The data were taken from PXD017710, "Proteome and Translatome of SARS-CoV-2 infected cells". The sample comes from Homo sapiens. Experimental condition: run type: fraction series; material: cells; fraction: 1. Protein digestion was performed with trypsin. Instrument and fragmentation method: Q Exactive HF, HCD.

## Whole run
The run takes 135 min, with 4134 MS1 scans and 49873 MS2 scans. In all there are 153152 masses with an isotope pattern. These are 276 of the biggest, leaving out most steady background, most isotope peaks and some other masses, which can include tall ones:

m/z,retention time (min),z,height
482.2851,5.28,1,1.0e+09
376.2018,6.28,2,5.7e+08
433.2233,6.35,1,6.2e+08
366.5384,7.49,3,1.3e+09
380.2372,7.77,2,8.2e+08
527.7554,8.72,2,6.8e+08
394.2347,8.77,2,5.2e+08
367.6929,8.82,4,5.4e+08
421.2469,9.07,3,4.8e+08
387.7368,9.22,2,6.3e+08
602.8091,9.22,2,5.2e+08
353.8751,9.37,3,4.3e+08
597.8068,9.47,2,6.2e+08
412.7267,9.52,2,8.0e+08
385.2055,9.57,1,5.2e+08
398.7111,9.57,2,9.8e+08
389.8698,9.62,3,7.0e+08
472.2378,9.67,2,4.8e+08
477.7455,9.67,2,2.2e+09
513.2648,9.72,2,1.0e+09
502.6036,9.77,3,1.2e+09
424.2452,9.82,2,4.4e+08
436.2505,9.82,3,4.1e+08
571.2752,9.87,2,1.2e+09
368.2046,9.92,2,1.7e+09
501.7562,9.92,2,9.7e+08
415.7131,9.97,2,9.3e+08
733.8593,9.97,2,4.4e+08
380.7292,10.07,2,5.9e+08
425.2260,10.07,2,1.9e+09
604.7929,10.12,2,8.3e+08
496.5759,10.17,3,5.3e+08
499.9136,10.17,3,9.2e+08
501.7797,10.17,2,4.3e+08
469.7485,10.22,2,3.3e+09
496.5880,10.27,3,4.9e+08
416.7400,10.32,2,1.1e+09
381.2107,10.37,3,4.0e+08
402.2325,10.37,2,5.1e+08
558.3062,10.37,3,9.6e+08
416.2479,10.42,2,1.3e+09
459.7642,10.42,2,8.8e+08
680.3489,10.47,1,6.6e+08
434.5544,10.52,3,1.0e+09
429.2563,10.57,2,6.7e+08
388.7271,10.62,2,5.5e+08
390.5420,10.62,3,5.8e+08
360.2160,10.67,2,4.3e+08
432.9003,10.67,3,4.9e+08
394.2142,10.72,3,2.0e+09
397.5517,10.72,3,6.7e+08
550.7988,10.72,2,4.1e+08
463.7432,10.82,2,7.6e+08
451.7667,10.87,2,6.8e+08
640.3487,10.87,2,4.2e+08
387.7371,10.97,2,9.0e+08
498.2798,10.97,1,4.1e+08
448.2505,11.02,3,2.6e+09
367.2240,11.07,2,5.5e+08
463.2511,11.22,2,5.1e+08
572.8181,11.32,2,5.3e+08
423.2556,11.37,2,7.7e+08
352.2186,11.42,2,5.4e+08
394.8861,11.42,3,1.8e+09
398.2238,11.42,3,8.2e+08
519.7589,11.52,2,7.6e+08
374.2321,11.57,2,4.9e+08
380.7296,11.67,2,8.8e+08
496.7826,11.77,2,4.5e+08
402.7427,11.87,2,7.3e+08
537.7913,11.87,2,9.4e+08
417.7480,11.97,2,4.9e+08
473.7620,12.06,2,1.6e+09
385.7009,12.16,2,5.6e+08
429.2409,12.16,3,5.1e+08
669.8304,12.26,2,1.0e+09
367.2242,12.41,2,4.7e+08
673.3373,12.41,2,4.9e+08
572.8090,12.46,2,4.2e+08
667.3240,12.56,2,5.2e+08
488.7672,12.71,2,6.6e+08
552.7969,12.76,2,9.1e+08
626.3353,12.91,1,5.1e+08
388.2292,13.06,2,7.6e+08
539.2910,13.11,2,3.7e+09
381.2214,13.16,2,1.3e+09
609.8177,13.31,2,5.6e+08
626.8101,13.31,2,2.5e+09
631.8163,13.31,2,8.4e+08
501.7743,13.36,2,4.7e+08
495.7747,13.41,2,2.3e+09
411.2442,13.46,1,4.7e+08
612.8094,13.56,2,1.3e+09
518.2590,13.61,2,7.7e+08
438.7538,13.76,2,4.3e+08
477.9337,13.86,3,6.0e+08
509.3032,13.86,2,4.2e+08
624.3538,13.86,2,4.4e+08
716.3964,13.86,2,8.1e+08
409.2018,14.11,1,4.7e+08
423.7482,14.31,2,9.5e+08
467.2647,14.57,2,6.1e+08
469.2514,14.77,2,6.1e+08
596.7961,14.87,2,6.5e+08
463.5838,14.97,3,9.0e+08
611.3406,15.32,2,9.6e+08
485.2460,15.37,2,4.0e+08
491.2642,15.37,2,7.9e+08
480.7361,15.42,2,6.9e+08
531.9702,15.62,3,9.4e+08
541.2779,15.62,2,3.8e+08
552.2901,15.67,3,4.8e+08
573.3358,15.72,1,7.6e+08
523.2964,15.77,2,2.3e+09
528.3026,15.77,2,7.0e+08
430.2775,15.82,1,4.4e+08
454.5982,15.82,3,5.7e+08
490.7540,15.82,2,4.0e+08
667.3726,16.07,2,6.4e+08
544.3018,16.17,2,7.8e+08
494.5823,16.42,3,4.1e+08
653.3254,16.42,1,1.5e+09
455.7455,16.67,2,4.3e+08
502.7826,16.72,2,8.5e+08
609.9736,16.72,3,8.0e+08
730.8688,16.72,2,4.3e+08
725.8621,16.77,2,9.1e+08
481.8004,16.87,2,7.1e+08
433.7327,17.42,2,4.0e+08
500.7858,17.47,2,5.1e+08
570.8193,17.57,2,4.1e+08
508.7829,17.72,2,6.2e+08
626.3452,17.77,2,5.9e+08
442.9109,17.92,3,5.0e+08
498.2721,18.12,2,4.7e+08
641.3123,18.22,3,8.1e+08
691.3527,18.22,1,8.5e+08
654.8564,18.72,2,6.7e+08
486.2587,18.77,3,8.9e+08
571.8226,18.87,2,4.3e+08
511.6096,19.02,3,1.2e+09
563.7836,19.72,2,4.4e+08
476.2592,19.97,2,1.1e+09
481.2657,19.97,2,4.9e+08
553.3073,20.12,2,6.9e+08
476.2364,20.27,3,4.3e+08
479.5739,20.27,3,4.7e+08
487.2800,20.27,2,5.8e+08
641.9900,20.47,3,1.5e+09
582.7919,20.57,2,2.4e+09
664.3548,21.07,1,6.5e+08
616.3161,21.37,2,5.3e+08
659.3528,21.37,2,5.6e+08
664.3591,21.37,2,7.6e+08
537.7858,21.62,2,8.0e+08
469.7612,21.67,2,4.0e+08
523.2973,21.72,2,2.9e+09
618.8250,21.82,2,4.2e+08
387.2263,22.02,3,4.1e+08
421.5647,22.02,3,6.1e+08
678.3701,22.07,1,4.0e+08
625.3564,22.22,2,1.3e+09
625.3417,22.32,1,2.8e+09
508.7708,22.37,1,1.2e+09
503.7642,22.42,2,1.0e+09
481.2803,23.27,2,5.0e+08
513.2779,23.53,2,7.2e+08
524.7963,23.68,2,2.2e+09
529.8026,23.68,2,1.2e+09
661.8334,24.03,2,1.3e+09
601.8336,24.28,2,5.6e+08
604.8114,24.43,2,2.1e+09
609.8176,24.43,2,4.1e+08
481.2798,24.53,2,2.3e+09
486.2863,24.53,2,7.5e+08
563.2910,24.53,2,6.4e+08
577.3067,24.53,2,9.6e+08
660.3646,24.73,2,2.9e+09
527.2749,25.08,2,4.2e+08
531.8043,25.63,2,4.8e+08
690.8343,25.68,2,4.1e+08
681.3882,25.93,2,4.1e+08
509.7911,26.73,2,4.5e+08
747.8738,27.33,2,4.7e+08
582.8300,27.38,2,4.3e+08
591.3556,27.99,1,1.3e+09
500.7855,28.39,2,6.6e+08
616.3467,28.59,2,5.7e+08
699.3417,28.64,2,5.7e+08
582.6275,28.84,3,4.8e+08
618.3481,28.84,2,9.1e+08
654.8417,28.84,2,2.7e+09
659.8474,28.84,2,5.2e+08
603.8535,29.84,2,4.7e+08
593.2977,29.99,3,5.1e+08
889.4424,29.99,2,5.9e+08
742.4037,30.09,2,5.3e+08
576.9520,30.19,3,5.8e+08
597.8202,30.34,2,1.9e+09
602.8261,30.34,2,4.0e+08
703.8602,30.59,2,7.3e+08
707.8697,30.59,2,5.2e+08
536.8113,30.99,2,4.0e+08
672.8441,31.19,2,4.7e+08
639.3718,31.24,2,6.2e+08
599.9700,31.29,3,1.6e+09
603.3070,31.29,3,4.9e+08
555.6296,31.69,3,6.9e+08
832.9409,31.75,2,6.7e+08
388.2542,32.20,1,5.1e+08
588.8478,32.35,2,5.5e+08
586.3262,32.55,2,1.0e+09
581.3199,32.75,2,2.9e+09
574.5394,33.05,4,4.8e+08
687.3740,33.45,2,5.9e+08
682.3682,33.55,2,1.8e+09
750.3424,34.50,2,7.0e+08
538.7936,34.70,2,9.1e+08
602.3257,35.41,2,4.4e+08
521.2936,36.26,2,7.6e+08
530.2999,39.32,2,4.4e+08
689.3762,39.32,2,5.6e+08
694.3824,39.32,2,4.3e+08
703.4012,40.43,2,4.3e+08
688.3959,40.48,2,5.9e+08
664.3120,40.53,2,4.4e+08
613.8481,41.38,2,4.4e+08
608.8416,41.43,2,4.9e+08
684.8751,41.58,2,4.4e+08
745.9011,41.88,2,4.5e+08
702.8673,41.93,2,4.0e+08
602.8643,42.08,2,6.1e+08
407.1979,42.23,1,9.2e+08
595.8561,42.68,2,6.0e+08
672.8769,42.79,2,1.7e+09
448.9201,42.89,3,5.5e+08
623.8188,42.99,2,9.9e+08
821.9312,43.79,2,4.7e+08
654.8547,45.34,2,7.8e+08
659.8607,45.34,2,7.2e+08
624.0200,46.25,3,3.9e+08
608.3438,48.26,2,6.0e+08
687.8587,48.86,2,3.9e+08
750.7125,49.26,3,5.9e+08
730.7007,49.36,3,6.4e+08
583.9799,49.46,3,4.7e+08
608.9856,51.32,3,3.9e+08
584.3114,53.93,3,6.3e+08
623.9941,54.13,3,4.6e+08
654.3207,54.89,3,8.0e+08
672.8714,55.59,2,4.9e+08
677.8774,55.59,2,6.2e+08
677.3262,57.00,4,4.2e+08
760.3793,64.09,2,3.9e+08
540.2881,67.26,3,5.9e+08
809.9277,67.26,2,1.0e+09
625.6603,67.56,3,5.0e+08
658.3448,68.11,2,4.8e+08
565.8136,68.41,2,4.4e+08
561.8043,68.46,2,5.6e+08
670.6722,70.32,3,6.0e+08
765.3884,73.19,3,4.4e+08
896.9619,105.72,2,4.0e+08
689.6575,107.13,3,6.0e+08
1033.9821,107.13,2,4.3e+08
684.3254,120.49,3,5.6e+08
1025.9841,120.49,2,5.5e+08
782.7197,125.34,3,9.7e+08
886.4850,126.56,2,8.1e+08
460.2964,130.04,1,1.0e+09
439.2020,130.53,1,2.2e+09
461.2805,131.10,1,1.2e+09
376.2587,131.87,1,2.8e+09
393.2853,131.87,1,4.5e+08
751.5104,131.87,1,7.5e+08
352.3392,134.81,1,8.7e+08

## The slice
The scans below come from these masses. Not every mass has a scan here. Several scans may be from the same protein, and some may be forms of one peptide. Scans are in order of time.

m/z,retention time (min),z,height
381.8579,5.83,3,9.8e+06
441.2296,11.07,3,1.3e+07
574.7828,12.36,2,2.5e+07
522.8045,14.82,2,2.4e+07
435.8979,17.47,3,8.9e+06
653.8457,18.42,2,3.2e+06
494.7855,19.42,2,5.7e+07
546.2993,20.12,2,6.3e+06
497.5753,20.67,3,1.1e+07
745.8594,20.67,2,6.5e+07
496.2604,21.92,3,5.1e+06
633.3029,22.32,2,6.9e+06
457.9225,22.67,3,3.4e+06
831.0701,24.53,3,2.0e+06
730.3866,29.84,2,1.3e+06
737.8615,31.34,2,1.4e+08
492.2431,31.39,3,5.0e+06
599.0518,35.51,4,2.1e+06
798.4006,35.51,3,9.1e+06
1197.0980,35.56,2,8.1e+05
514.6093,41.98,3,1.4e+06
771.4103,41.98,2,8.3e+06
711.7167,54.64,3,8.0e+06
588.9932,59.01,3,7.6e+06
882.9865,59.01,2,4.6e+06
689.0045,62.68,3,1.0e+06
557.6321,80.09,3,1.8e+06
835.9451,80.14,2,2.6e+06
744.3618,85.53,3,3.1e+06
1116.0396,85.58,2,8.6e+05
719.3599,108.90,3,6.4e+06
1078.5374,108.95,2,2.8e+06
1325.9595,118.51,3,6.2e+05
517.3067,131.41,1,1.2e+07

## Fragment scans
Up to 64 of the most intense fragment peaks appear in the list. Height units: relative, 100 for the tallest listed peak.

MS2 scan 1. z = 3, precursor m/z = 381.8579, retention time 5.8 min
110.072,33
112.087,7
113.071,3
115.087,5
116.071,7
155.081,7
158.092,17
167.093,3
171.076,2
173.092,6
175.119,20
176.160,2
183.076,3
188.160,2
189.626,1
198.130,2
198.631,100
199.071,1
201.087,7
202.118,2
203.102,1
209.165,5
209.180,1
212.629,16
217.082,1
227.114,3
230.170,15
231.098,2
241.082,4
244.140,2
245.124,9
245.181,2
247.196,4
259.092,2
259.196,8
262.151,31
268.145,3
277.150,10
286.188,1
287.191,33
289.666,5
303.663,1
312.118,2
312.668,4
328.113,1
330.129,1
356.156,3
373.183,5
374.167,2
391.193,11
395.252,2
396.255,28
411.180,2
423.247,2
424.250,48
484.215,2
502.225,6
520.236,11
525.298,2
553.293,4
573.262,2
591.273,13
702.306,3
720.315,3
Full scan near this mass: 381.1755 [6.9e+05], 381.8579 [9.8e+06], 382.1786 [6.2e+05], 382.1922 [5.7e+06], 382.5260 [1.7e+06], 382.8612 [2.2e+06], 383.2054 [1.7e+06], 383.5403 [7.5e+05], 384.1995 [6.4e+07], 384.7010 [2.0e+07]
Labelled peaks:
175.119	y1
262.151	y2
391.193	y3
520.236	y4
591.273	y5
720.315	y6
287.191	b1
424.250	b2
212.629	b2++
553.293	b3
277.150	b3++
312.668	b4++
158.092	y1-NH3
244.140	y2-H2O
245.124	y2-NH3
373.183	y3-H2O
374.167	y3-NH3
502.225	y4-H2O
573.262	y5-H2O
702.306	y6-H2O
268.145	b3-H2O++
303.663	b4-H2O++
259.196	a1
396.255	a2
525.298	a3
173.092	internal-EA-CO
183.076	internal-EA-H2O
199.071	internal-ES-H2O
201.087	internal-EA
217.082	internal-ES
231.098	internal-EE-CO
241.082	internal-EE-H2O
259.092	internal-EE
312.118	internal-EAE-H2O
330.129	internal-EAE
110.072	imm H
112.087	imm R-NH3
230.170	tag ion
Peptide call: (tmt)-GHEAEESR (prob. 99%)
Protein: Oxysterol-binding protein 1 (OSBP, P22059)

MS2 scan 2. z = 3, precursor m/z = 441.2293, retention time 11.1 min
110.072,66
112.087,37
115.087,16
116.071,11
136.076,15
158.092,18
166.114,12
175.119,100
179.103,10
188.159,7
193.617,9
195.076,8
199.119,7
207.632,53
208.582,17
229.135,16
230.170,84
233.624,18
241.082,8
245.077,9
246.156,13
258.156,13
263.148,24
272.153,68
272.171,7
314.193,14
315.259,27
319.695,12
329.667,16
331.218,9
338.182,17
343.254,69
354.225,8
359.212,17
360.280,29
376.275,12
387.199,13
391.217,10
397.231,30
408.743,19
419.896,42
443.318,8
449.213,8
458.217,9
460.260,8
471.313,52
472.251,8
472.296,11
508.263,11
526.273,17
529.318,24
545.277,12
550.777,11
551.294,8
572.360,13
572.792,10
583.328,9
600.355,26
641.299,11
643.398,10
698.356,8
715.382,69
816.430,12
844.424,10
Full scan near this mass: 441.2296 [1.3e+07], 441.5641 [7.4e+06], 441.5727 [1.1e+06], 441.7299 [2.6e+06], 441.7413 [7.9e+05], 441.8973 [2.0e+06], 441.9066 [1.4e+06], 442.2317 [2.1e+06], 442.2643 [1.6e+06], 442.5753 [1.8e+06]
Labelled peaks:
175.119	y1
331.218	y2
166.114	y2++
460.260	y3
343.254	b1
472.296	b2
600.355	b3
715.382	b4
158.092	y1-NH3
314.193	y2-NH3
583.328	b3-NH3
698.356	b4-NH3
315.259	a1
572.360	a3
419.896	precursor-CH4SO+++
112.087	imm R-NH3
230.170	tag ion
Peptide call: (tmt)-LEQDM(ox)ERR (prob. 65%); or (tmt)-LQEDEM(ox)RR (prob. 25%); or anything else (prob. 10%)
The fragments do not clearly separate these candidates.

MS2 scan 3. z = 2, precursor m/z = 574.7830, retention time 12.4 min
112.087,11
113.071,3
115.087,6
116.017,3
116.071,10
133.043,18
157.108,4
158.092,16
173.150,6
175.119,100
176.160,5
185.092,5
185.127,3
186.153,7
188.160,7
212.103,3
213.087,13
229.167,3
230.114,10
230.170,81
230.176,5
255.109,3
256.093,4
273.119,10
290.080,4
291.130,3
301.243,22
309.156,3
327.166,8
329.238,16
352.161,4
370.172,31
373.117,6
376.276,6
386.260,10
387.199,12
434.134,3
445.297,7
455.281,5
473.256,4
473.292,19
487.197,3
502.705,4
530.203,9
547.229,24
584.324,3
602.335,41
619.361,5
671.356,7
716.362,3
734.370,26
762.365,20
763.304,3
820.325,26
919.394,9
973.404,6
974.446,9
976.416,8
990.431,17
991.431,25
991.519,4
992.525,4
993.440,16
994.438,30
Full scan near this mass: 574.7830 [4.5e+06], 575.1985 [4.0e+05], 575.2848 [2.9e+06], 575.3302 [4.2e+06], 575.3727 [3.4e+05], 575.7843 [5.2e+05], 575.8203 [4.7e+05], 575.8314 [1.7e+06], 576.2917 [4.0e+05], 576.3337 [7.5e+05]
Labelled peaks:
175.119	y1
387.199	y3
547.229	y4
763.304	y6
820.325	y7
329.238	b1
386.260	b2
473.292	b3
602.335	b4
762.365	b5
974.446	b7
157.108	y1-H2O
158.092	y1-NH3
273.119	y2-NH3
370.172	y3-NH3
530.203	y4-NH3
455.281	b3-H2O
584.324	b4-H2O
301.243	a1
445.297	a3
734.370	a5
185.092	internal-PD-CO
213.087	internal-PD
290.080	internal-EC(cam)
373.117	internal-C(cam)PD
434.134	internal-GSEC(cam)
112.087	imm R-NH3
133.043	imm C(cam)
230.170	tag ion
Peptide call: (tmt)-VGSEC(cam)PDR (prob. 99%)
Protein: Isoform 3 of Polyadenylate-binding protein 4 (PABPC4, Q13310-3)

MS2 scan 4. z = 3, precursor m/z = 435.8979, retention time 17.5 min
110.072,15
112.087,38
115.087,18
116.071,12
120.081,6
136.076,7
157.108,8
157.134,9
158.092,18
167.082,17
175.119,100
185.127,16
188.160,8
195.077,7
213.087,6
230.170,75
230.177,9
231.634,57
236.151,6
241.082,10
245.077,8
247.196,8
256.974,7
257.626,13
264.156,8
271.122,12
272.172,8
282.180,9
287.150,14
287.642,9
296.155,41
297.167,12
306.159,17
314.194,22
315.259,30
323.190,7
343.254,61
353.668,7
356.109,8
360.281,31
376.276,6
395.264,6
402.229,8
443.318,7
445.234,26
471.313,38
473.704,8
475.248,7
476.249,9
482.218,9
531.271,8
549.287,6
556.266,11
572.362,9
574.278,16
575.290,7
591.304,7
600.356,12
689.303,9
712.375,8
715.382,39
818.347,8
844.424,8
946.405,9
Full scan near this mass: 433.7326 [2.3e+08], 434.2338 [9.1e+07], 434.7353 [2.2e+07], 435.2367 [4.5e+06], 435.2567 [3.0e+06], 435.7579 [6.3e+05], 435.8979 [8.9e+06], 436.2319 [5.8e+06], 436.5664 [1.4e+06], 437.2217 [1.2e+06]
Labelled peaks:
175.119	y1
231.634	y3++
591.304	y4
296.155	y4++
353.668	y5++
482.218	y7++
343.254	b1
471.313	b2
600.356	b3
715.382	b4
844.424	b5
157.108	y1-H2O
158.092	y1-NH3
314.194	y2-NH3
445.234	y3-NH3
574.278	y4-NH3
287.150	y4-H2O++
287.642	y4-NH3++
689.303	y5-NH3
818.347	y6-NH3
946.405	y7-NH3
473.704	y7-NH3++
315.259	a1
443.318	a2
572.362	a3
245.077	internal-ED
112.087	imm R-NH3
230.170	tag ion
Peptide call: (tmt)-LQEDEMRR (prob. 99%)
Protein: UBX domain-containing protein 1 (UBXN1, Q04323)

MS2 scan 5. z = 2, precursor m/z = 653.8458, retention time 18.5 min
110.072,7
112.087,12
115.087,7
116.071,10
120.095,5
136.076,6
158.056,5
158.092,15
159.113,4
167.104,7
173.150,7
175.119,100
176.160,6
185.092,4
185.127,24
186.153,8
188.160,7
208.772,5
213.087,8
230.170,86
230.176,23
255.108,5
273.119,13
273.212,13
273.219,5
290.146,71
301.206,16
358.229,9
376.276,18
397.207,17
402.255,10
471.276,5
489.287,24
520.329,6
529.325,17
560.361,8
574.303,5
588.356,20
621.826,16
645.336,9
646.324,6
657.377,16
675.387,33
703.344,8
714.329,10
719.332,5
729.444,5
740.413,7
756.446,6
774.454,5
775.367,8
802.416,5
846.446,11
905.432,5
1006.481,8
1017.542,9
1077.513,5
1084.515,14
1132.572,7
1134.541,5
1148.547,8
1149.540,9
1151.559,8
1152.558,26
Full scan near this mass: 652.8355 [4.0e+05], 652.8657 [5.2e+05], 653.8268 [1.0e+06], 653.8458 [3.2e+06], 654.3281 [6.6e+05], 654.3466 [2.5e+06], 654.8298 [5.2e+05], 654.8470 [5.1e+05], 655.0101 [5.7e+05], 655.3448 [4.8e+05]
Labelled peaks:
175.119	y1
290.146	y2
719.332	y6
905.432	y8
1006.481	y9
301.206	b1
402.255	b2
489.287	b3
588.356	b4
675.387	b5
774.454	b6
1017.542	b8
1132.572	b9
158.092	y1-NH3
273.119	y2-NH3
471.276	b3-H2O
657.377	b5-H2O
756.446	b6-H2O
273.212	a1
560.361	a4
645.336	precursor-NH3++
112.087	imm R-NH3
230.170	tag ion
Peptide call: (tmt)-ATSVSVQDDR (prob. 99%)
Protein: DNA mismatch repair protein Msh3 (MSH3, P20585)

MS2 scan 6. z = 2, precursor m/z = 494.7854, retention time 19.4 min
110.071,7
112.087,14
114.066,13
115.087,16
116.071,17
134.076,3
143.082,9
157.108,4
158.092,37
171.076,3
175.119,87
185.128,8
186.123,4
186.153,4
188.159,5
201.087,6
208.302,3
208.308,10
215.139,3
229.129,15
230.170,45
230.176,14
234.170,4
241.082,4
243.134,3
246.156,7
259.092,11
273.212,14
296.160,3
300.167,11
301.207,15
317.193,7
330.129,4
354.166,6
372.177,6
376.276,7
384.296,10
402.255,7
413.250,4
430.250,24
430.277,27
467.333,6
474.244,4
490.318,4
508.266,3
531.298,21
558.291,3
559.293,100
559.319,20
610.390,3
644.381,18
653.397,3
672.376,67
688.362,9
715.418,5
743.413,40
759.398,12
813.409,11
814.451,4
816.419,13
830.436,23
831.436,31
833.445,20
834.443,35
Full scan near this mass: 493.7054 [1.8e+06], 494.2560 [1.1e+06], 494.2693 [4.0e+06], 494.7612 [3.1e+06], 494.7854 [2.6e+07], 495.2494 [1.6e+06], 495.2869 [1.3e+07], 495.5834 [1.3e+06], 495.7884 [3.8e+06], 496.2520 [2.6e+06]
Labelled peaks:
175.119	y1
246.156	y2
317.193	y3
430.277	y4
559.319	y5
688.362	y6
301.207	b1
430.250	b2
559.293	b3
672.376	b4
743.413	b5
814.451	b6
157.108	y1-H2O
158.092	y1-NH3
229.129	y2-NH3
300.167	y3-NH3
413.250	y4-NH3
273.212	a1
402.255	a2
531.298	a3
644.381	a4
715.418	a5
115.087	internal-AA-CO
143.082	internal-AA
185.128	internal-LA
215.139	internal-EL-CO
241.082	internal-EE-H2O
243.134	internal-EL
259.092	internal-EE
354.166	internal-EEL-H2O
372.177	internal-EEL
112.087	imm R-NH3
230.170	tag ion
Peptide call: (tmt)-AEELAAR (prob. 99%)
Protein: UBX domain-containing protein 1 (UBXN1, Q04323)

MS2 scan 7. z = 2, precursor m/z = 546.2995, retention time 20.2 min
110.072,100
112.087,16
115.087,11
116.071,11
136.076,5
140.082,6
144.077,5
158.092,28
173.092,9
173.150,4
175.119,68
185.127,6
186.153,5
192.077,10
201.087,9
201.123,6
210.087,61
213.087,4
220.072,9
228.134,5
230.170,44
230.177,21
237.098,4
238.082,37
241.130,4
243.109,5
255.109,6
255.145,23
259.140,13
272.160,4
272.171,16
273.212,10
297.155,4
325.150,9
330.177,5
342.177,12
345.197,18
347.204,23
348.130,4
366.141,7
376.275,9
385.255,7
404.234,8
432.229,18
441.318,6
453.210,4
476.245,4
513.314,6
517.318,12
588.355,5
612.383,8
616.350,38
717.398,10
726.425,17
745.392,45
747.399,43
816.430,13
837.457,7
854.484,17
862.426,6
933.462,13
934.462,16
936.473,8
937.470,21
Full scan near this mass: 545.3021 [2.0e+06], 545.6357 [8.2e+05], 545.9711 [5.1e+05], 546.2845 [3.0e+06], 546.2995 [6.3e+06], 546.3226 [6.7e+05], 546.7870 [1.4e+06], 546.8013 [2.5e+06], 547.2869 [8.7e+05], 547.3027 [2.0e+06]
Labelled peaks:
175.119	y1
347.204	y3
476.245	y4
747.399	y7
345.197	b1
432.229	b2
616.350	b4
745.392	b5
816.430	b6
158.092	y1-NH3
259.140	y2-NH3
330.177	y3-NH3
404.234	a2
517.318	a3
588.355	a4
717.398	a5
272.160	internal-SLA
112.087	imm R-NH3
230.170	tag ion
Peptide call: (tmt)-DSLAEATR (prob. 99%)
Protein: Rho family-interacting cell polarization regulator 1 (RIPOR1, Q6ZS17)

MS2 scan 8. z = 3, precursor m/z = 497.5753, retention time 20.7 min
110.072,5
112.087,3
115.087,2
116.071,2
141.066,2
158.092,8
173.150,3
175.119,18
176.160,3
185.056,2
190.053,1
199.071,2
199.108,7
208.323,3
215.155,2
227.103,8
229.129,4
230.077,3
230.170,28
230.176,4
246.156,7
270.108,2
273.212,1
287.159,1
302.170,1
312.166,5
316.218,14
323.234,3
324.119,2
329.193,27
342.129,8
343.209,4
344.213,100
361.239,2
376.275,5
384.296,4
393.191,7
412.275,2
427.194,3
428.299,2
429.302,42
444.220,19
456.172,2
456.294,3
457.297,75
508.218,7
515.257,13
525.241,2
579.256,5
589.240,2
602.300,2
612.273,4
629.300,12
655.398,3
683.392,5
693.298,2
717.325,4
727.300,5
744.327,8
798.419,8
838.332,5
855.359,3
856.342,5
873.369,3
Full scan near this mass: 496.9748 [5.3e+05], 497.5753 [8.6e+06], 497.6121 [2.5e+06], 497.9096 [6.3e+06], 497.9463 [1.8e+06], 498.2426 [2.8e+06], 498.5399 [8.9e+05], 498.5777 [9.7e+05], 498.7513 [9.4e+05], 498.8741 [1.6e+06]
Labelled peaks:
175.119	y1
246.156	y2
393.191	y3
508.218	y4
579.256	y5
693.298	y6
344.213	b1
457.297	b2
683.392	b4
798.419	b5
158.092	y1-NH3
229.129	y2-NH3
329.193	y3-CH4SO
444.220	y4-CH4SO
515.257	y5-CH4SO
629.300	y6-CH4SO
744.327	y7-CH4SO
873.369	y8-CH4SO
316.218	a1
429.302	a2
655.398	a4
199.108	internal-PE-CO
227.103	internal-PE
230.077	internal-DN
324.119	internal-PED-H2O
342.129	internal-PED
456.172	internal-PEDN
112.087	imm R-NH3
230.170	tag ion
Peptide call: (tmt)-NIPEDNADM(ox)AR (prob. 99%)
Protein: Bifunctional purine biosynthesis protein ATIC (ATIC, P31939)

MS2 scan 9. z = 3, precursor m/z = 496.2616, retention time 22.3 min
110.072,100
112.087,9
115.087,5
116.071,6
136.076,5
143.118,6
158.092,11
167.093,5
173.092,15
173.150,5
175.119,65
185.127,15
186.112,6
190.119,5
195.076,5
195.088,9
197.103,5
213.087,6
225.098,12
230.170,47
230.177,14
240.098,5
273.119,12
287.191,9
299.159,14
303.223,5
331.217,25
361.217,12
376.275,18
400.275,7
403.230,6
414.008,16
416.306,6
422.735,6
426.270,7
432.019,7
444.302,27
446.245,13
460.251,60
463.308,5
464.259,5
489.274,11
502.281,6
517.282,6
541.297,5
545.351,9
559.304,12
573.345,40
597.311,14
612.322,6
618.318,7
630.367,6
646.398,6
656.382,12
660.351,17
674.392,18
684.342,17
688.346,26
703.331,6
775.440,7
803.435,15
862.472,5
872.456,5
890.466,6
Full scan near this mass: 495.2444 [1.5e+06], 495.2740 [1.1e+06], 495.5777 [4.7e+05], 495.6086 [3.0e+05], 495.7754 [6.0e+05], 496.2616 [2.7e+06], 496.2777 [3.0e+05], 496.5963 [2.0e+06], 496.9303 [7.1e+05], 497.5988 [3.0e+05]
Labelled peaks:
175.119	y1
403.230	y3
460.251	y4
597.311	y5
299.159	y5++
684.342	y6
331.217	b1
444.302	b2
573.345	b3
674.392	b4
803.435	b5
890.466	b6
158.092	y1-NH3
273.119	y2-NH3
656.382	b4-H2O
872.456	b6-H2O
303.223	a1
416.306	a2
545.351	a3
646.398	a4
775.440	a5
862.472	a6
167.093	internal-HG-CO
195.088	internal-HG
197.103	internal-SH-CO
225.098	internal-SH
110.072	imm H
112.087	imm R-NH3
230.170	tag ion
Peptide call: (tmt)-TLETESHGLDR (prob. 99%)
Protein: Signal-induced proliferation-associated 1-like protein 1 (SIPA1L1, O43166)

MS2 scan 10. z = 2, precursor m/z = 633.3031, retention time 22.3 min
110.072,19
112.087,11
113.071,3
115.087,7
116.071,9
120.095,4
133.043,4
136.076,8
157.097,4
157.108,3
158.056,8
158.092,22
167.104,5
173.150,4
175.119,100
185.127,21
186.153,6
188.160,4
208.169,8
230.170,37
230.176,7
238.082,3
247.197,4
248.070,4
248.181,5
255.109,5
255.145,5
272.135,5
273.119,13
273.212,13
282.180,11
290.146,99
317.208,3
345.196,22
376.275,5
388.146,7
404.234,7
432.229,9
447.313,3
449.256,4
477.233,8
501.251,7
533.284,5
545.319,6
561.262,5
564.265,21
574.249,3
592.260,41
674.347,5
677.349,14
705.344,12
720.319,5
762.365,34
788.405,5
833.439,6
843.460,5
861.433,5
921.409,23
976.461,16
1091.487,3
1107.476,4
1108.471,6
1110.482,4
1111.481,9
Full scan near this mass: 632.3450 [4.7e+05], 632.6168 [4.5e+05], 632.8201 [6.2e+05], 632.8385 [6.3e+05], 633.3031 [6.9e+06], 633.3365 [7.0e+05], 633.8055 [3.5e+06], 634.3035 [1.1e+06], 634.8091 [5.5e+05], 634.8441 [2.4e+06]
Labelled peaks:
175.119	y1
290.146	y2
561.262	y5
674.347	y6
921.409	y8
345.196	b1
432.229	b2
592.260	b3
705.344	b4
762.365	b5
861.433	b6
976.461	b7
1091.487	b8
157.108	y1-H2O
158.092	y1-NH3
272.135	y2-H2O
273.119	y2-NH3
388.146	y3-NH3
574.249	b3-H2O
404.234	a2
564.265	a3
677.349	a4
833.439	a6
157.097	internal-GV
248.070	internal-SC(cam)
112.087	imm R-NH3
133.043	imm C(cam)
230.170	tag ion
Peptide call: (tmt)-DSC(cam)IGVDDR (prob. 99%)
Protein: SPRY domain-containing protein 4 (SPRYD4, Q8WW59)

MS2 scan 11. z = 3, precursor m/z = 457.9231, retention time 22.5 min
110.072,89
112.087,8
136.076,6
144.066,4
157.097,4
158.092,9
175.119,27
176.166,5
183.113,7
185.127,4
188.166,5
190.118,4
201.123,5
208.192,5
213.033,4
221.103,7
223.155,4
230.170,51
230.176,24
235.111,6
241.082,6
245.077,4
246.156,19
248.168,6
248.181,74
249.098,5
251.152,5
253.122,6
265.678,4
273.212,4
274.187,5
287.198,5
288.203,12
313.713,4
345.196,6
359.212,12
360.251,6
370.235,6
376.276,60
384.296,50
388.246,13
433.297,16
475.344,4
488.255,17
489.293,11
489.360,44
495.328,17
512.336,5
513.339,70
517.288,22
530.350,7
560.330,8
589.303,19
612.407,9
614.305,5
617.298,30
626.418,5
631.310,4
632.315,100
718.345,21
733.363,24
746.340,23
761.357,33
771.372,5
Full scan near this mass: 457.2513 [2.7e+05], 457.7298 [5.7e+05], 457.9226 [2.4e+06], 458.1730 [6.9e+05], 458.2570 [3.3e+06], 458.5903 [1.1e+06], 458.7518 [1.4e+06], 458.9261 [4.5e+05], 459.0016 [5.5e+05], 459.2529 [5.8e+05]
Labelled peaks:
376.276	y1
433.297	y2
530.350	y3
265.678	y3++
359.212	b1
488.255	b2
617.298	b3
771.372	b5
512.336	y3-H2O
589.303	a3
230.170	tag ion
Peptide call: (tmt)-EEEPGAPGK(tmt) (prob. 99%)
Protein: DNA ligase 1 (LIG1, P18858)

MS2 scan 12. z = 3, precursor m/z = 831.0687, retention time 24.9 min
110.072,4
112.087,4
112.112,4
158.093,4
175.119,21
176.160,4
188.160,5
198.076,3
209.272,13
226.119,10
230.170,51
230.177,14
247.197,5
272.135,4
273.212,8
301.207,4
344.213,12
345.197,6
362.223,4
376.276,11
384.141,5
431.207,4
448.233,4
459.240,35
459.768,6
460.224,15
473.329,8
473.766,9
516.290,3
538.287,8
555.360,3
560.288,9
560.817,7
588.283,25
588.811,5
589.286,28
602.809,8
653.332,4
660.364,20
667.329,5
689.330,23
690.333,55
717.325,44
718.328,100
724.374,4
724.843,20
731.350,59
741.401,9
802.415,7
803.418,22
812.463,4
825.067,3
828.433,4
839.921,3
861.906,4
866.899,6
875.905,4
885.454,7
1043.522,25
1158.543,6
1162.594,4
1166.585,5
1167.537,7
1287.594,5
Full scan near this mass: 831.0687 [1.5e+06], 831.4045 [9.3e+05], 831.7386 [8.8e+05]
Labelled peaks:
175.119	y1
516.290	y4
741.401	y6
828.433	y7
885.454	y8
1043.522	y10
1158.543	y11
1287.594	y12
345.197	b1
460.224	b2
473.766	b4++
538.287	b5++
602.809	b6++
667.329	b7++
724.843	b8++
875.905	b12++
158.093	y1-NH3
272.135	y2-NH3
724.374	y6-NH3
866.899	b12-H2O++
825.067	precursor-H2O+++
112.087	imm R-NH3
230.170	tag ion
Peptide call: (tmt)-DDK(tmt)EEEEDGTGSPQLNNR (prob. 99%)
Protein: Beta-arrestin-1 (ARRB1, P49407)

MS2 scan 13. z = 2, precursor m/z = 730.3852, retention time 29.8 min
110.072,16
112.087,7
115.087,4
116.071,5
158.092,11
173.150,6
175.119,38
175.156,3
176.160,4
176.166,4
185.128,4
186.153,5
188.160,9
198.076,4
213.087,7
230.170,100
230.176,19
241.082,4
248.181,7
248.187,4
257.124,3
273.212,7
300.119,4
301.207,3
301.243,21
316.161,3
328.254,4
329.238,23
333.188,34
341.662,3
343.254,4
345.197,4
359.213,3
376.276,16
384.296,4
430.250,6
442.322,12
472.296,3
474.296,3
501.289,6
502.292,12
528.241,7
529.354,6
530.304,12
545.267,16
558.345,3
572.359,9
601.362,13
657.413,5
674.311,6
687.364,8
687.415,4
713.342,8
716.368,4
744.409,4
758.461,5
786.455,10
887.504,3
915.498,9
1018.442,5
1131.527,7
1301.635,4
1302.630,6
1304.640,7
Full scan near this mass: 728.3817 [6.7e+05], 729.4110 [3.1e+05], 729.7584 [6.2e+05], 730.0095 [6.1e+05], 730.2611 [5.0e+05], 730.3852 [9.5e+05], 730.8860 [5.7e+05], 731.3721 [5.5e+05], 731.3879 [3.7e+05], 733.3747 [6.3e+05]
Labelled peaks:
175.119	y1
333.188	y3
545.267	y5
674.311	y6
1018.442	y9
1131.527	y10
329.238	b1
442.322	b2
529.354	b3
657.413	b4
786.455	b5
915.498	b6
158.092	y1-NH3
316.161	y3-NH3
528.241	y5-NH3
301.243	a1
758.461	a5
887.504	a6
300.119	internal-PDS
112.087	imm R-NH3
230.170	tag ion
Peptide call: (tmt)-VLSQEEPDSAR (prob. 99%)
Protein: Monocarboxylate transporter 10 (SLC16A10, Q8TF71)

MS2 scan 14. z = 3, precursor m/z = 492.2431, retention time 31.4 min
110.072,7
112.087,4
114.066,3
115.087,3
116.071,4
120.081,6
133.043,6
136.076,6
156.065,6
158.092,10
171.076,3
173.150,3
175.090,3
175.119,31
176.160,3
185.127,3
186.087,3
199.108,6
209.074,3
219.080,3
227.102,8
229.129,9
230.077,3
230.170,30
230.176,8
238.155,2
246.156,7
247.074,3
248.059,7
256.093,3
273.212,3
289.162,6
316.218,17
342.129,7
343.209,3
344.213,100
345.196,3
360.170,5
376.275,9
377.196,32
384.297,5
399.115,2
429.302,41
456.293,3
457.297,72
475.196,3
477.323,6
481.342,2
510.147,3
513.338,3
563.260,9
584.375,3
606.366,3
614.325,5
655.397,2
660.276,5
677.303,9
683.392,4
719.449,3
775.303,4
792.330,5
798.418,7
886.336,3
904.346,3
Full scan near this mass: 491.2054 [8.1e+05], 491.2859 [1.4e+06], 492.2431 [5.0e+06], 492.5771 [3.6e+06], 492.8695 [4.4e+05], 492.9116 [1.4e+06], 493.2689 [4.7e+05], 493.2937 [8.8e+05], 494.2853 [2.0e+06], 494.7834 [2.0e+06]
Relative to scan 8, this peptide measures about 16.00 Da lighter. The peaks in common include scan 8's b1, b2, b4, b5, y1 and y2. Moved by the same mass: scan 8's y3 to 377.196, y5 to 563.260, y6 to 677.303.
Labelled peaks:
175.119	y1
246.156	y2
377.196	y3
563.260	y5
677.303	y6
792.330	y7
344.213	b1
457.297	b2
683.392	b4
798.418	b5
158.092	y1-NH3
229.129	y2-NH3
360.170	y3-NH3
475.196	y4-NH3
660.276	y6-NH3
775.303	y7-NH3
904.346	y8-NH3
316.218	a1
429.302	a2
655.397	a4
186.087	internal-NA
199.108	internal-PE-CO
219.080	internal-DM-CO
227.102	internal-PE
230.077	internal-DN
247.074	internal-DM
342.129	internal-PED
112.087	imm R-NH3
230.170	tag ion
Peptide call: (tmt)-NIPEDNADMAR (prob. 99%)
Protein: Bifunctional purine biosynthesis protein ATIC (ATIC, P31939)

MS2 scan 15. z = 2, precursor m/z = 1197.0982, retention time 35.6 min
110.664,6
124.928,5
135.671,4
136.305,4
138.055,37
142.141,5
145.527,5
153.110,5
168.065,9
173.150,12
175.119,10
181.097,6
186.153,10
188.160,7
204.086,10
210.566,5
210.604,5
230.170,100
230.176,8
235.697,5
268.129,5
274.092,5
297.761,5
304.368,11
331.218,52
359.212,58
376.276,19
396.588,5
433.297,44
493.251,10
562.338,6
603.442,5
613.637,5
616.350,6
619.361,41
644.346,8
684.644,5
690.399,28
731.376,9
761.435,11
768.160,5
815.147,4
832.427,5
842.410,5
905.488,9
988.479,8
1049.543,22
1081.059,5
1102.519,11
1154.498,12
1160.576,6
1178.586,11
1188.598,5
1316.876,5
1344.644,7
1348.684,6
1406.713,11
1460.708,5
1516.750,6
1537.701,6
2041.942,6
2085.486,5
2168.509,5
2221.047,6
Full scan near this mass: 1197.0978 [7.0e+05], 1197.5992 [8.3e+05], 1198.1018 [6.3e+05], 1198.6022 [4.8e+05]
Labelled peaks:
376.276	y1
433.297	y2
562.338	y3
619.361	y4
690.399	y5
761.435	y6
905.488	y8
1049.543	y10
1178.586	y11
1348.684	y13
359.212	b1
644.346	b4
731.376	b5
988.479	b7
1102.519	b9
1344.644	b11
1160.576	y11-H2O
1516.750	y15-NH3
842.410	b6-H2O
331.218	a1
616.350	a4
230.170	tag ion
Peptide call: (tmt)-EPTSSEQGGLEGSGSAAGEGK(tmt) (prob. 99%)
Protein: UBX domain-containing protein 1 (UBXN1, Q04323)

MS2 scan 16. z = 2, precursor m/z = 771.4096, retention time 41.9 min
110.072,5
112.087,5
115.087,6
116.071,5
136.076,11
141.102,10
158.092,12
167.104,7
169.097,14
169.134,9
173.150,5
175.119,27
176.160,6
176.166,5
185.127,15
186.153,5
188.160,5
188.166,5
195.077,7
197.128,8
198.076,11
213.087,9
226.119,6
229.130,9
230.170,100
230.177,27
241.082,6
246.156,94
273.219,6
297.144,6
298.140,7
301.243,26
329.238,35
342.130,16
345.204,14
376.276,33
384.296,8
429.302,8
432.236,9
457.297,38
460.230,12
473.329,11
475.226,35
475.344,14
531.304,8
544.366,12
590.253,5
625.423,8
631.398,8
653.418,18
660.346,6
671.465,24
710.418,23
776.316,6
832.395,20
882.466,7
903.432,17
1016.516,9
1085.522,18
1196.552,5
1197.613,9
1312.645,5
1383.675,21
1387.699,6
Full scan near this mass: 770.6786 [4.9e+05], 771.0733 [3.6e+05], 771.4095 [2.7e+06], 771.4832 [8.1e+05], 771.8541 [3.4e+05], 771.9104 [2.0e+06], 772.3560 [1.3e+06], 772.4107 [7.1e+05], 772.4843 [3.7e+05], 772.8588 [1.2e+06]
Labelled peaks:
175.119	y1
246.156	y2
475.226	y5
590.253	y6
776.316	y8
1085.522	y11
329.238	b1
457.297	b2
653.418	b4
158.092	y1-NH3
229.130	y2-NH3
1196.552	y12-NH3
301.243	a1
429.302	a2
625.423	a4
112.087	imm R-NH3
230.170	tag ion
Peptide call: (tmt)-VQPVIGEN(deam)GGDAR (prob. 99%)
Protein: Oxysterol-binding protein 1 (OSBP, P22059)

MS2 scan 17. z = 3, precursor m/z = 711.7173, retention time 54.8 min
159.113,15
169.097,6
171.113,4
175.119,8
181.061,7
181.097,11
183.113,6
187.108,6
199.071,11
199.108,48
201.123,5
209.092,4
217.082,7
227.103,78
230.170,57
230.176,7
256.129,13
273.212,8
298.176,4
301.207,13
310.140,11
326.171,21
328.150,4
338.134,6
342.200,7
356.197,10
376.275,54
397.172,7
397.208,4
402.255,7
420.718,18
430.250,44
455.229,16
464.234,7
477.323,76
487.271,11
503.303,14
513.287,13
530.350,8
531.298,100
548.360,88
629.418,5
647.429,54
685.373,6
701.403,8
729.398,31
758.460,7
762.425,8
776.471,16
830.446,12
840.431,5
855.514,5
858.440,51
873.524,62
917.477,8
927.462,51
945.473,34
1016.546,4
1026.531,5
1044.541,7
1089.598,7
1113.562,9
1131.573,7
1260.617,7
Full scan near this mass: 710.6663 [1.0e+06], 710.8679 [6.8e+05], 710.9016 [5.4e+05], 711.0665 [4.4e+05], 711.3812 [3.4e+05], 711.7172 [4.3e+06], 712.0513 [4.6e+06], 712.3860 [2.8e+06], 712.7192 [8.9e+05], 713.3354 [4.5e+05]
Labelled peaks:
376.275	y1
477.323	y2
548.360	y3
647.429	y4
776.471	y5
873.524	y6
1089.598	y8
301.207	b1
430.250	b2
531.298	b3
729.398	b5
858.440	b6
945.473	b7
1044.541	b8
1131.573	b9
1260.617	b10
530.350	y3-H2O
629.418	y4-H2O
758.460	y5-H2O
855.514	y6-H2O
513.287	b3-H2O
840.431	b6-H2O
927.462	b7-H2O
1026.531	b8-H2O
1113.562	b9-H2O
273.212	a1
402.255	a2
503.303	a3
701.403	a5
830.446	a6
917.477	a7
1016.546	a8
159.113	internal-SV-CO
169.097	internal-SV-H2O
171.113	internal-VA
181.097	internal-TP-H2O
187.108	internal-SV
199.071	internal-ES-H2O
199.108	internal-TP
209.092	internal-EP-H2O
217.082	internal-ES
227.103	internal-EP
310.140	internal-ETP-H2O
326.171	internal-PEV
328.150	internal-ETP
397.208	internal-PEVA
230.170	tag ion
Peptide call: (tmt)-AETPTESVSEPEVATK(tmt) (prob. 99%)
Protein: DNA ligase 1 (LIG1, P18858)

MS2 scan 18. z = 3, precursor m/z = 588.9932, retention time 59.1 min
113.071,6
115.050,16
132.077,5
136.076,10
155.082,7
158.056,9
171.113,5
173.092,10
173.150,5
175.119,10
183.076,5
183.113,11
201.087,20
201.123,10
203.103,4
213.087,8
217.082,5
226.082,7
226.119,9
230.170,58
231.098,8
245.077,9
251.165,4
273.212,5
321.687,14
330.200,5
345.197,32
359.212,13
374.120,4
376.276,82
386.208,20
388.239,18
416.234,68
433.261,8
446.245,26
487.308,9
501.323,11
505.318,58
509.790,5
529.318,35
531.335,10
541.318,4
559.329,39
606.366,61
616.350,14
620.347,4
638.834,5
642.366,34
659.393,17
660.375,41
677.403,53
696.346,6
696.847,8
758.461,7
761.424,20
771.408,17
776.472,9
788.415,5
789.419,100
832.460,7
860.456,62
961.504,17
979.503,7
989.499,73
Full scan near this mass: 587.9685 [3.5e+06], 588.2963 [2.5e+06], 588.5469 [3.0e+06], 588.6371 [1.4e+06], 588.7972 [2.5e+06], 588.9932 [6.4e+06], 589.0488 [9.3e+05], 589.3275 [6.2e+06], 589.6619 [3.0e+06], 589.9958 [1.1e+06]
Labelled peaks:
376.276	y1
505.318	y2
606.366	y3
677.403	y4
776.472	y5
359.212	b1
446.245	b2
559.329	b3
660.375	b4
789.419	b5
860.456	b6
989.499	b7
487.308	y2-H2O
659.393	y4-H2O
330.200	y4-H2O++
758.461	y5-H2O
541.318	b3-H2O
642.366	b4-H2O
771.408	b5-H2O
531.335	a3
761.424	a5
832.460	a6
961.504	a7
155.082	internal-AT-H2O
171.113	internal-VA
173.092	internal-AT
183.076	internal-EA-H2O
183.113	internal-SL-H2O
201.087	internal-EA
201.123	internal-SL
203.103	internal-TE-CO
213.087	internal-TE-H2O
231.098	internal-TE
230.170	tag ion
Peptide call: (tmt)-ESLTEAEVATEK(tmt) (prob. 99%)
Protein: DNA ligase 1 (LIG1, P18858)

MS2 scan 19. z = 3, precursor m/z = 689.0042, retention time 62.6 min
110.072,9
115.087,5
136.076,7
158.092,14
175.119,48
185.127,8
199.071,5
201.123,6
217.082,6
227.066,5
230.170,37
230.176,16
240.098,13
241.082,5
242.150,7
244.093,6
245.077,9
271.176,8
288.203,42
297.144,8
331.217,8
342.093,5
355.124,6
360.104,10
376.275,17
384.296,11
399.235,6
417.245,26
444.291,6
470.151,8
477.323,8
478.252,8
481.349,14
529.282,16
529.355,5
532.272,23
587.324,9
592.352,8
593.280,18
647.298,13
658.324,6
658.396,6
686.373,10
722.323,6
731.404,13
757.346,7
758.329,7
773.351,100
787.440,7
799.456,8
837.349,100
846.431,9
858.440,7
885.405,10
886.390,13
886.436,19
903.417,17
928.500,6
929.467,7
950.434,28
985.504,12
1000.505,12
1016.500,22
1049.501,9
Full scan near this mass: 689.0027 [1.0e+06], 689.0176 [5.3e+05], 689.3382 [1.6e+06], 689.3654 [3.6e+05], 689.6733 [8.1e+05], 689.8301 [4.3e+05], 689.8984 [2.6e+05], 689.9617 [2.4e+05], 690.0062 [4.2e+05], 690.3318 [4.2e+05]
Labelled peaks:
175.119	y1
288.203	y2
417.245	y3
532.272	y4
647.298	y5
903.417	y7
1016.500	y8
331.217	b1
478.252	b2
593.280	b3
722.323	b4
837.349	b5
950.434	b6
1049.501	b7
158.092	y1-NH3
271.176	y2-NH3
399.235	y3-H2O
757.346	y6-H2O
758.329	y6-NH3
885.405	y7-H2O
886.390	y7-NH3
529.282	b3-CH4SO
658.324	b4-CH4SO
773.351	b5-CH4SO
886.436	b6-CH4SO
985.504	b7-CH4SO
217.082	internal-DE-CO
227.066	internal-DE-H2O
242.150	internal-IQ
244.093	internal-QD
245.077	internal-DE
342.093	internal-DED-H2O
360.104	internal-DED
230.170	tag ion
Peptide call: (tmt)-TM(ox)DEDIVIQQDDEIR (prob. 99%)
Protein: DNA-directed RNA polymerase II subunit RPB7 (POLR2G, P62487)

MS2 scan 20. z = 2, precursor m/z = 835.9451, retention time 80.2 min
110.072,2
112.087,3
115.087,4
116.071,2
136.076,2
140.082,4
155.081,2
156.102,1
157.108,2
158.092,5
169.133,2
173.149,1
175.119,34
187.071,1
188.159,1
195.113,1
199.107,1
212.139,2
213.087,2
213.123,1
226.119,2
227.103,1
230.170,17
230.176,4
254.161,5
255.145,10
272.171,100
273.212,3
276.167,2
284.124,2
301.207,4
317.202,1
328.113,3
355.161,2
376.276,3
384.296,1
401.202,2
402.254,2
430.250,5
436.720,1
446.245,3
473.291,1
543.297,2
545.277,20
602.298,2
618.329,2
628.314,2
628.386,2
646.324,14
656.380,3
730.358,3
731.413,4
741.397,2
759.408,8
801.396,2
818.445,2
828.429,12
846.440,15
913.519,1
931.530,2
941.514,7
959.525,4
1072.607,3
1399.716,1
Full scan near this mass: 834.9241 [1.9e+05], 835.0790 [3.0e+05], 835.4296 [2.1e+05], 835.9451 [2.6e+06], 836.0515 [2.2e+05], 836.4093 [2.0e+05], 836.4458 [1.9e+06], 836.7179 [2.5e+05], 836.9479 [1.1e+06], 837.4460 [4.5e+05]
Labelled peaks:
175.119	y1
272.171	y2
301.207	b1
430.250	b2
545.277	b3
646.324	b4
759.408	b5
846.440	b6
959.525	b7
1072.607	b8
1399.716	b11
157.108	y1-H2O
158.092	y1-NH3
254.161	y2-H2O
255.145	y2-NH3
628.314	b4-H2O
741.397	b5-H2O
828.429	b6-H2O
941.514	b7-H2O
273.212	a1
402.254	a2
618.329	a4
731.413	a5
818.445	a6
931.530	a7
213.087	internal-PD
328.113	internal-PDD
112.087	imm R-NH3
230.170	tag ion
Peptide call: (tmt)-AEDTISILPDDPR (prob. 99%)
Protein: Protein Churchill (CHURC1, Q8WUH1)

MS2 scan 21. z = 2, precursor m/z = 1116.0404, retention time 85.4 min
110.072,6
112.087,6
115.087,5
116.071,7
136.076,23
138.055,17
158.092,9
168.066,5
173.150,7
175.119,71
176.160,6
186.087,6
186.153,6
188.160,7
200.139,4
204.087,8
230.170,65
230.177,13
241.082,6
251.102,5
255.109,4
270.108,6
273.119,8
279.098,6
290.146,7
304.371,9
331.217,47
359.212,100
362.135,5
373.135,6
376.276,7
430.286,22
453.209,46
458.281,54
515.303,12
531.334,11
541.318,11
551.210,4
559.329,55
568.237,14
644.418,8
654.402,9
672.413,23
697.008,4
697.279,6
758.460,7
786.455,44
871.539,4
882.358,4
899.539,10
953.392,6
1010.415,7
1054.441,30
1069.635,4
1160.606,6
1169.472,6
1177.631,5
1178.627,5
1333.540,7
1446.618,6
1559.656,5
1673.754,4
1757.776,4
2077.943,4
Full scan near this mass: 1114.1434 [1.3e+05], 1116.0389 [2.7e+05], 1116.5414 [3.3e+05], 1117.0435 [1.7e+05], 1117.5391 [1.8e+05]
Labelled peaks:
175.119	y1
290.146	y2
453.209	y3
568.237	y4
697.279	y5
882.358	y7
953.392	y8
1054.441	y9
1169.472	y10
1559.656	y13
359.212	b1
458.281	b2
559.329	b3
672.413	b4
786.455	b5
899.539	b6
1177.631	b8
158.092	y1-NH3
273.119	y2-NH3
551.210	y4-NH3
541.318	b3-H2O
654.402	b4-H2O
1160.606	b8-NH3
331.217	a1
430.286	a2
531.334	a3
644.418	a4
758.460	a5
871.539	a6
186.087	internal-GQ
251.102	internal-YD-CO
279.098	internal-YD
373.135	internal-QED
112.087	imm R-NH3
136.076	imm Y
230.170	tag ion
1178.627	b8 M+1
Peptide call: (tmt)-EVTLNLYDTAGQEDYDR (prob. 99%)
Protein: Rho-related GTP-binding protein RhoF (RHOF, Q9HBH0)

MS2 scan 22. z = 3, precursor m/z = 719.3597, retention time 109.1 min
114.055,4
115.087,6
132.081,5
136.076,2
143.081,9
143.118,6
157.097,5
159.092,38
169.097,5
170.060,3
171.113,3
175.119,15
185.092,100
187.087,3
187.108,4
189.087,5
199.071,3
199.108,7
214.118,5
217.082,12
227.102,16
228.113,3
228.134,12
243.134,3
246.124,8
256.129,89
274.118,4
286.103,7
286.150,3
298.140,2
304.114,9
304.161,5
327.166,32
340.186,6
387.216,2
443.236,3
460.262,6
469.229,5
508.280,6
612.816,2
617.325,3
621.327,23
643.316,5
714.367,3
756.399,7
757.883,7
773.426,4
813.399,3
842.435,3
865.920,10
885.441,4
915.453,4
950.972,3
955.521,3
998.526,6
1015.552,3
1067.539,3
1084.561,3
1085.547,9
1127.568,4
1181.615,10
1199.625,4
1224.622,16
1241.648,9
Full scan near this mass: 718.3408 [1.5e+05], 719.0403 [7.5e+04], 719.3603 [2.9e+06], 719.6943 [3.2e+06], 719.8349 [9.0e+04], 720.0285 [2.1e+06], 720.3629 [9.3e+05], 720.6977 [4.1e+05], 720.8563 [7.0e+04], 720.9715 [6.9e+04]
Labelled peaks:
175.119	y1
304.161	y2
460.262	y3
773.426	y6
387.216	y6++
1015.552	y8
508.280	y8++
1241.648	y10
621.327	y10++
714.367	y11++
757.883	y12++
865.920	y14++
915.453	y15++
950.972	y16++
114.055	b1
185.092	b2
256.129	b3
327.166	b4
286.150	y2-H2O
443.236	y3-NH3
643.316	y5-NH3
756.399	y6-NH3
885.441	y7-NH3
998.526	y8-NH3
1127.568	y9-NH3
1224.622	y10-NH3
612.816	y10-NH3++
813.399	y13-H2O++
157.097	a2
228.134	a3
115.087	internal-AA-CO
143.081	internal-AA
143.118	internal-AV-CO
169.097	internal-VS-H2O
171.113	internal-AV
187.108	internal-VS
189.087	internal-SE-CO
199.071	internal-SE-H2O
199.108	internal-PE-CO
214.118	internal-AAA
217.082	internal-SE
227.102	internal-PE
243.134	internal-EL
246.124	internal-SW-CO
274.118	internal-SW
286.103	internal-SES-H2O
304.114	internal-SES
340.186	internal-PEL
469.229	internal-PELE
159.092	imm W
Peptide call: (ac)-AAAAVSESWPELELAERER (prob. 99%)
Protein: Leucine-rich repeat-containing protein 47 (LRRC47, Q8N1G4)

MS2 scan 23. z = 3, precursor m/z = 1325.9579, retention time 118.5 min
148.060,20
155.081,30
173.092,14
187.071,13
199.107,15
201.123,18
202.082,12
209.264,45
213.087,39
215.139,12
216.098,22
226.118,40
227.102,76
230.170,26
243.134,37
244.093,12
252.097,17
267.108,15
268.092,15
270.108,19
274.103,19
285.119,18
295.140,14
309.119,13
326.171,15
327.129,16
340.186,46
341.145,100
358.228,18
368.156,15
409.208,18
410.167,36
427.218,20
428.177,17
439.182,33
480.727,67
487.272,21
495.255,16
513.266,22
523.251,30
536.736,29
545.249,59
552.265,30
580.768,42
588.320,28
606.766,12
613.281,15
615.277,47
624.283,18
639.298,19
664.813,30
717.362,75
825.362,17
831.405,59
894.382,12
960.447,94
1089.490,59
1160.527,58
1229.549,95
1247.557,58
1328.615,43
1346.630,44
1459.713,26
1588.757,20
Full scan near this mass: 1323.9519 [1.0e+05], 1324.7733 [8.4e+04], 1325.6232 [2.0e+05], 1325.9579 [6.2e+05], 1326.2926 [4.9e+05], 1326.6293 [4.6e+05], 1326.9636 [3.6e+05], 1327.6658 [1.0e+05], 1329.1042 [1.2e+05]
Labelled peaks:
148.060	y1
358.228	b1
487.272	b2
588.320	b3
717.362	b4
831.405	b5
960.447	b6
1089.490	b7
1160.527	b8
1247.557	b9
1346.630	b10
1459.713	b11
1588.757	b12
1229.549	b9-H2O
1328.615	b10-H2O
226.118	internal-PGA
244.093	internal-GAD
274.103	internal-ADS
326.171	internal-IPD
340.186	internal-PEL
341.145	internal-PGAD
427.218	internal-PELS
428.177	internal-PGADS
439.182	internal-PDPE
552.265	internal-PDPEL
613.281	internal-PELSGE
639.298	internal-PDPELS
230.170	tag ion
Peptide call: (tmt)-QETENEEASVIETNSTVPGADSIPDPELSGESLTAE picked at isotope +1 (prob. 65%); or (tmt)-QETENEEASVIETNSTVPGADSIDPPELSGESLTAE picked at isotope +1 (prob. 20%); or anything else (prob. 15%)
These differ by one swap of neighbours.
Protein: Endoplasmic reticulum junction formation protein lunapark (LNPK, Q9C0E8), if the peptide is right

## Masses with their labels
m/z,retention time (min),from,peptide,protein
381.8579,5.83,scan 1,(tmt)-GHEAEESR,OSBP
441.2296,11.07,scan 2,(tmt)-LEQDM(ox)ERR (uncertain),-
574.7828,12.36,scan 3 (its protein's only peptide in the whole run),(tmt)-VGSEC(cam)PDR,PABPC4 (rests on one peptide)
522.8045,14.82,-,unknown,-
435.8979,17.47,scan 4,(tmt)-LQEDEMRR,UBXN1
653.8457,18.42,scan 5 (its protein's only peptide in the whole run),(tmt)-ATSVSVQDDR,MSH3 (rests on one peptide)
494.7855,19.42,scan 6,(tmt)-AEELAAR,UBXN1
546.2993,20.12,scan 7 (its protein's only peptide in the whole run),(tmt)-DSLAEATR,RIPOR1 (rests on one peptide)
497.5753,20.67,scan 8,(tmt)-NIPEDNADM(ox)AR,ATIC
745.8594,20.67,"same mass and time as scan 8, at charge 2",(tmt)-NIPEDNADM(ox)AR,ATIC
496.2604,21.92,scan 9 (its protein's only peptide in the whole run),(tmt)-TLETESHGLDR,SIPA1L1 (rests on one peptide)
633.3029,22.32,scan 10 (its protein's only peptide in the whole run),(tmt)-DSC(cam)IGVDDR,SPRYD4 (rests on one peptide)
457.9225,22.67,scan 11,(tmt)-EEEPGAPGK(tmt),LIG1
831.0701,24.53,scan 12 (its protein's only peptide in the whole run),(tmt)-DDK(tmt)EEEEDGTGSPQLNNR,ARRB1 (rests on one peptide)
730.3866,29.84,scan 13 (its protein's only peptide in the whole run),(tmt)-VLSQEEPDSAR,SLC16A10 (rests on one peptide)
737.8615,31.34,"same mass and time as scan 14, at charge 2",(tmt)-NIPEDNADMAR,ATIC
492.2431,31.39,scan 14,(tmt)-NIPEDNADMAR,ATIC
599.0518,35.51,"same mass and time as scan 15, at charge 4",(tmt)-EPTSSEQGGLEGSGSAAGEGK(tmt),UBXN1
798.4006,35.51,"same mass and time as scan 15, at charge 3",(tmt)-EPTSSEQGGLEGSGSAAGEGK(tmt),UBXN1
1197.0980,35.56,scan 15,(tmt)-EPTSSEQGGLEGSGSAAGEGK(tmt),UBXN1
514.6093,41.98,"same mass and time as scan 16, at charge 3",(tmt)-VQPVIGEN(deam)GGDAR,OSBP
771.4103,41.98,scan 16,(tmt)-VQPVIGEN(deam)GGDAR,OSBP
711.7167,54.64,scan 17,(tmt)-AETPTESVSEPEVATK(tmt),LIG1
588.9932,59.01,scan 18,(tmt)-ESLTEAEVATEK(tmt),LIG1
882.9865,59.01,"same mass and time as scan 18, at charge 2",(tmt)-ESLTEAEVATEK(tmt),LIG1
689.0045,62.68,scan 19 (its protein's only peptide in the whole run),(tmt)-TM(ox)DEDIVIQQDDEIR,POLR2G (rests on one peptide)
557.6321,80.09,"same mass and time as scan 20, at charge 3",(tmt)-AEDTISILPDDPR,CHURC1
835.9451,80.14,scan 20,(tmt)-AEDTISILPDDPR,CHURC1
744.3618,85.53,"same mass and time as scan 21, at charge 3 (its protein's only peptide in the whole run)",(tmt)-EVTLNLYDTAGQEDYDR,RHOF (rests on one peptide)
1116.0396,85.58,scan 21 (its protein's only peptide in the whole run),(tmt)-EVTLNLYDTAGQEDYDR,RHOF (rests on one peptide)
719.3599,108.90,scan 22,(ac)-AAAAVSESWPELELAERER,LRRC47
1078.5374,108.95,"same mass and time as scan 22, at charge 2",(ac)-AAAAVSESWPELELAERER,LRRC47
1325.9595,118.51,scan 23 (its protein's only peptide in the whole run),(tmt)-QETENEEASVIETNSTVPGADSIPDPELSGESLTAE picked at isotope +1 (uncertain),"LNPK, if the peptide is right (rests on one peptide)"
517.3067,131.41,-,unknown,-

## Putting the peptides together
- Scans 1 and 16: 2 peptides of Oxysterol-binding protein 1 (OSBP, P22059). These scans cover residues 655-667 and 670-677 of its 807 residues.
- Scans 4, 6 and 15: 3 peptides of UBX domain-containing protein 1 (UBXN1, Q04323). These scans cover residues 63-83, 138-145 and 155-161 of its 297 residues.
- Scans 11, 17 and 18: 3 peptides of DNA ligase 1 (LIG1, P18858). These scans cover residues 162-173, 193-208 and 245-253 of its 919 residues.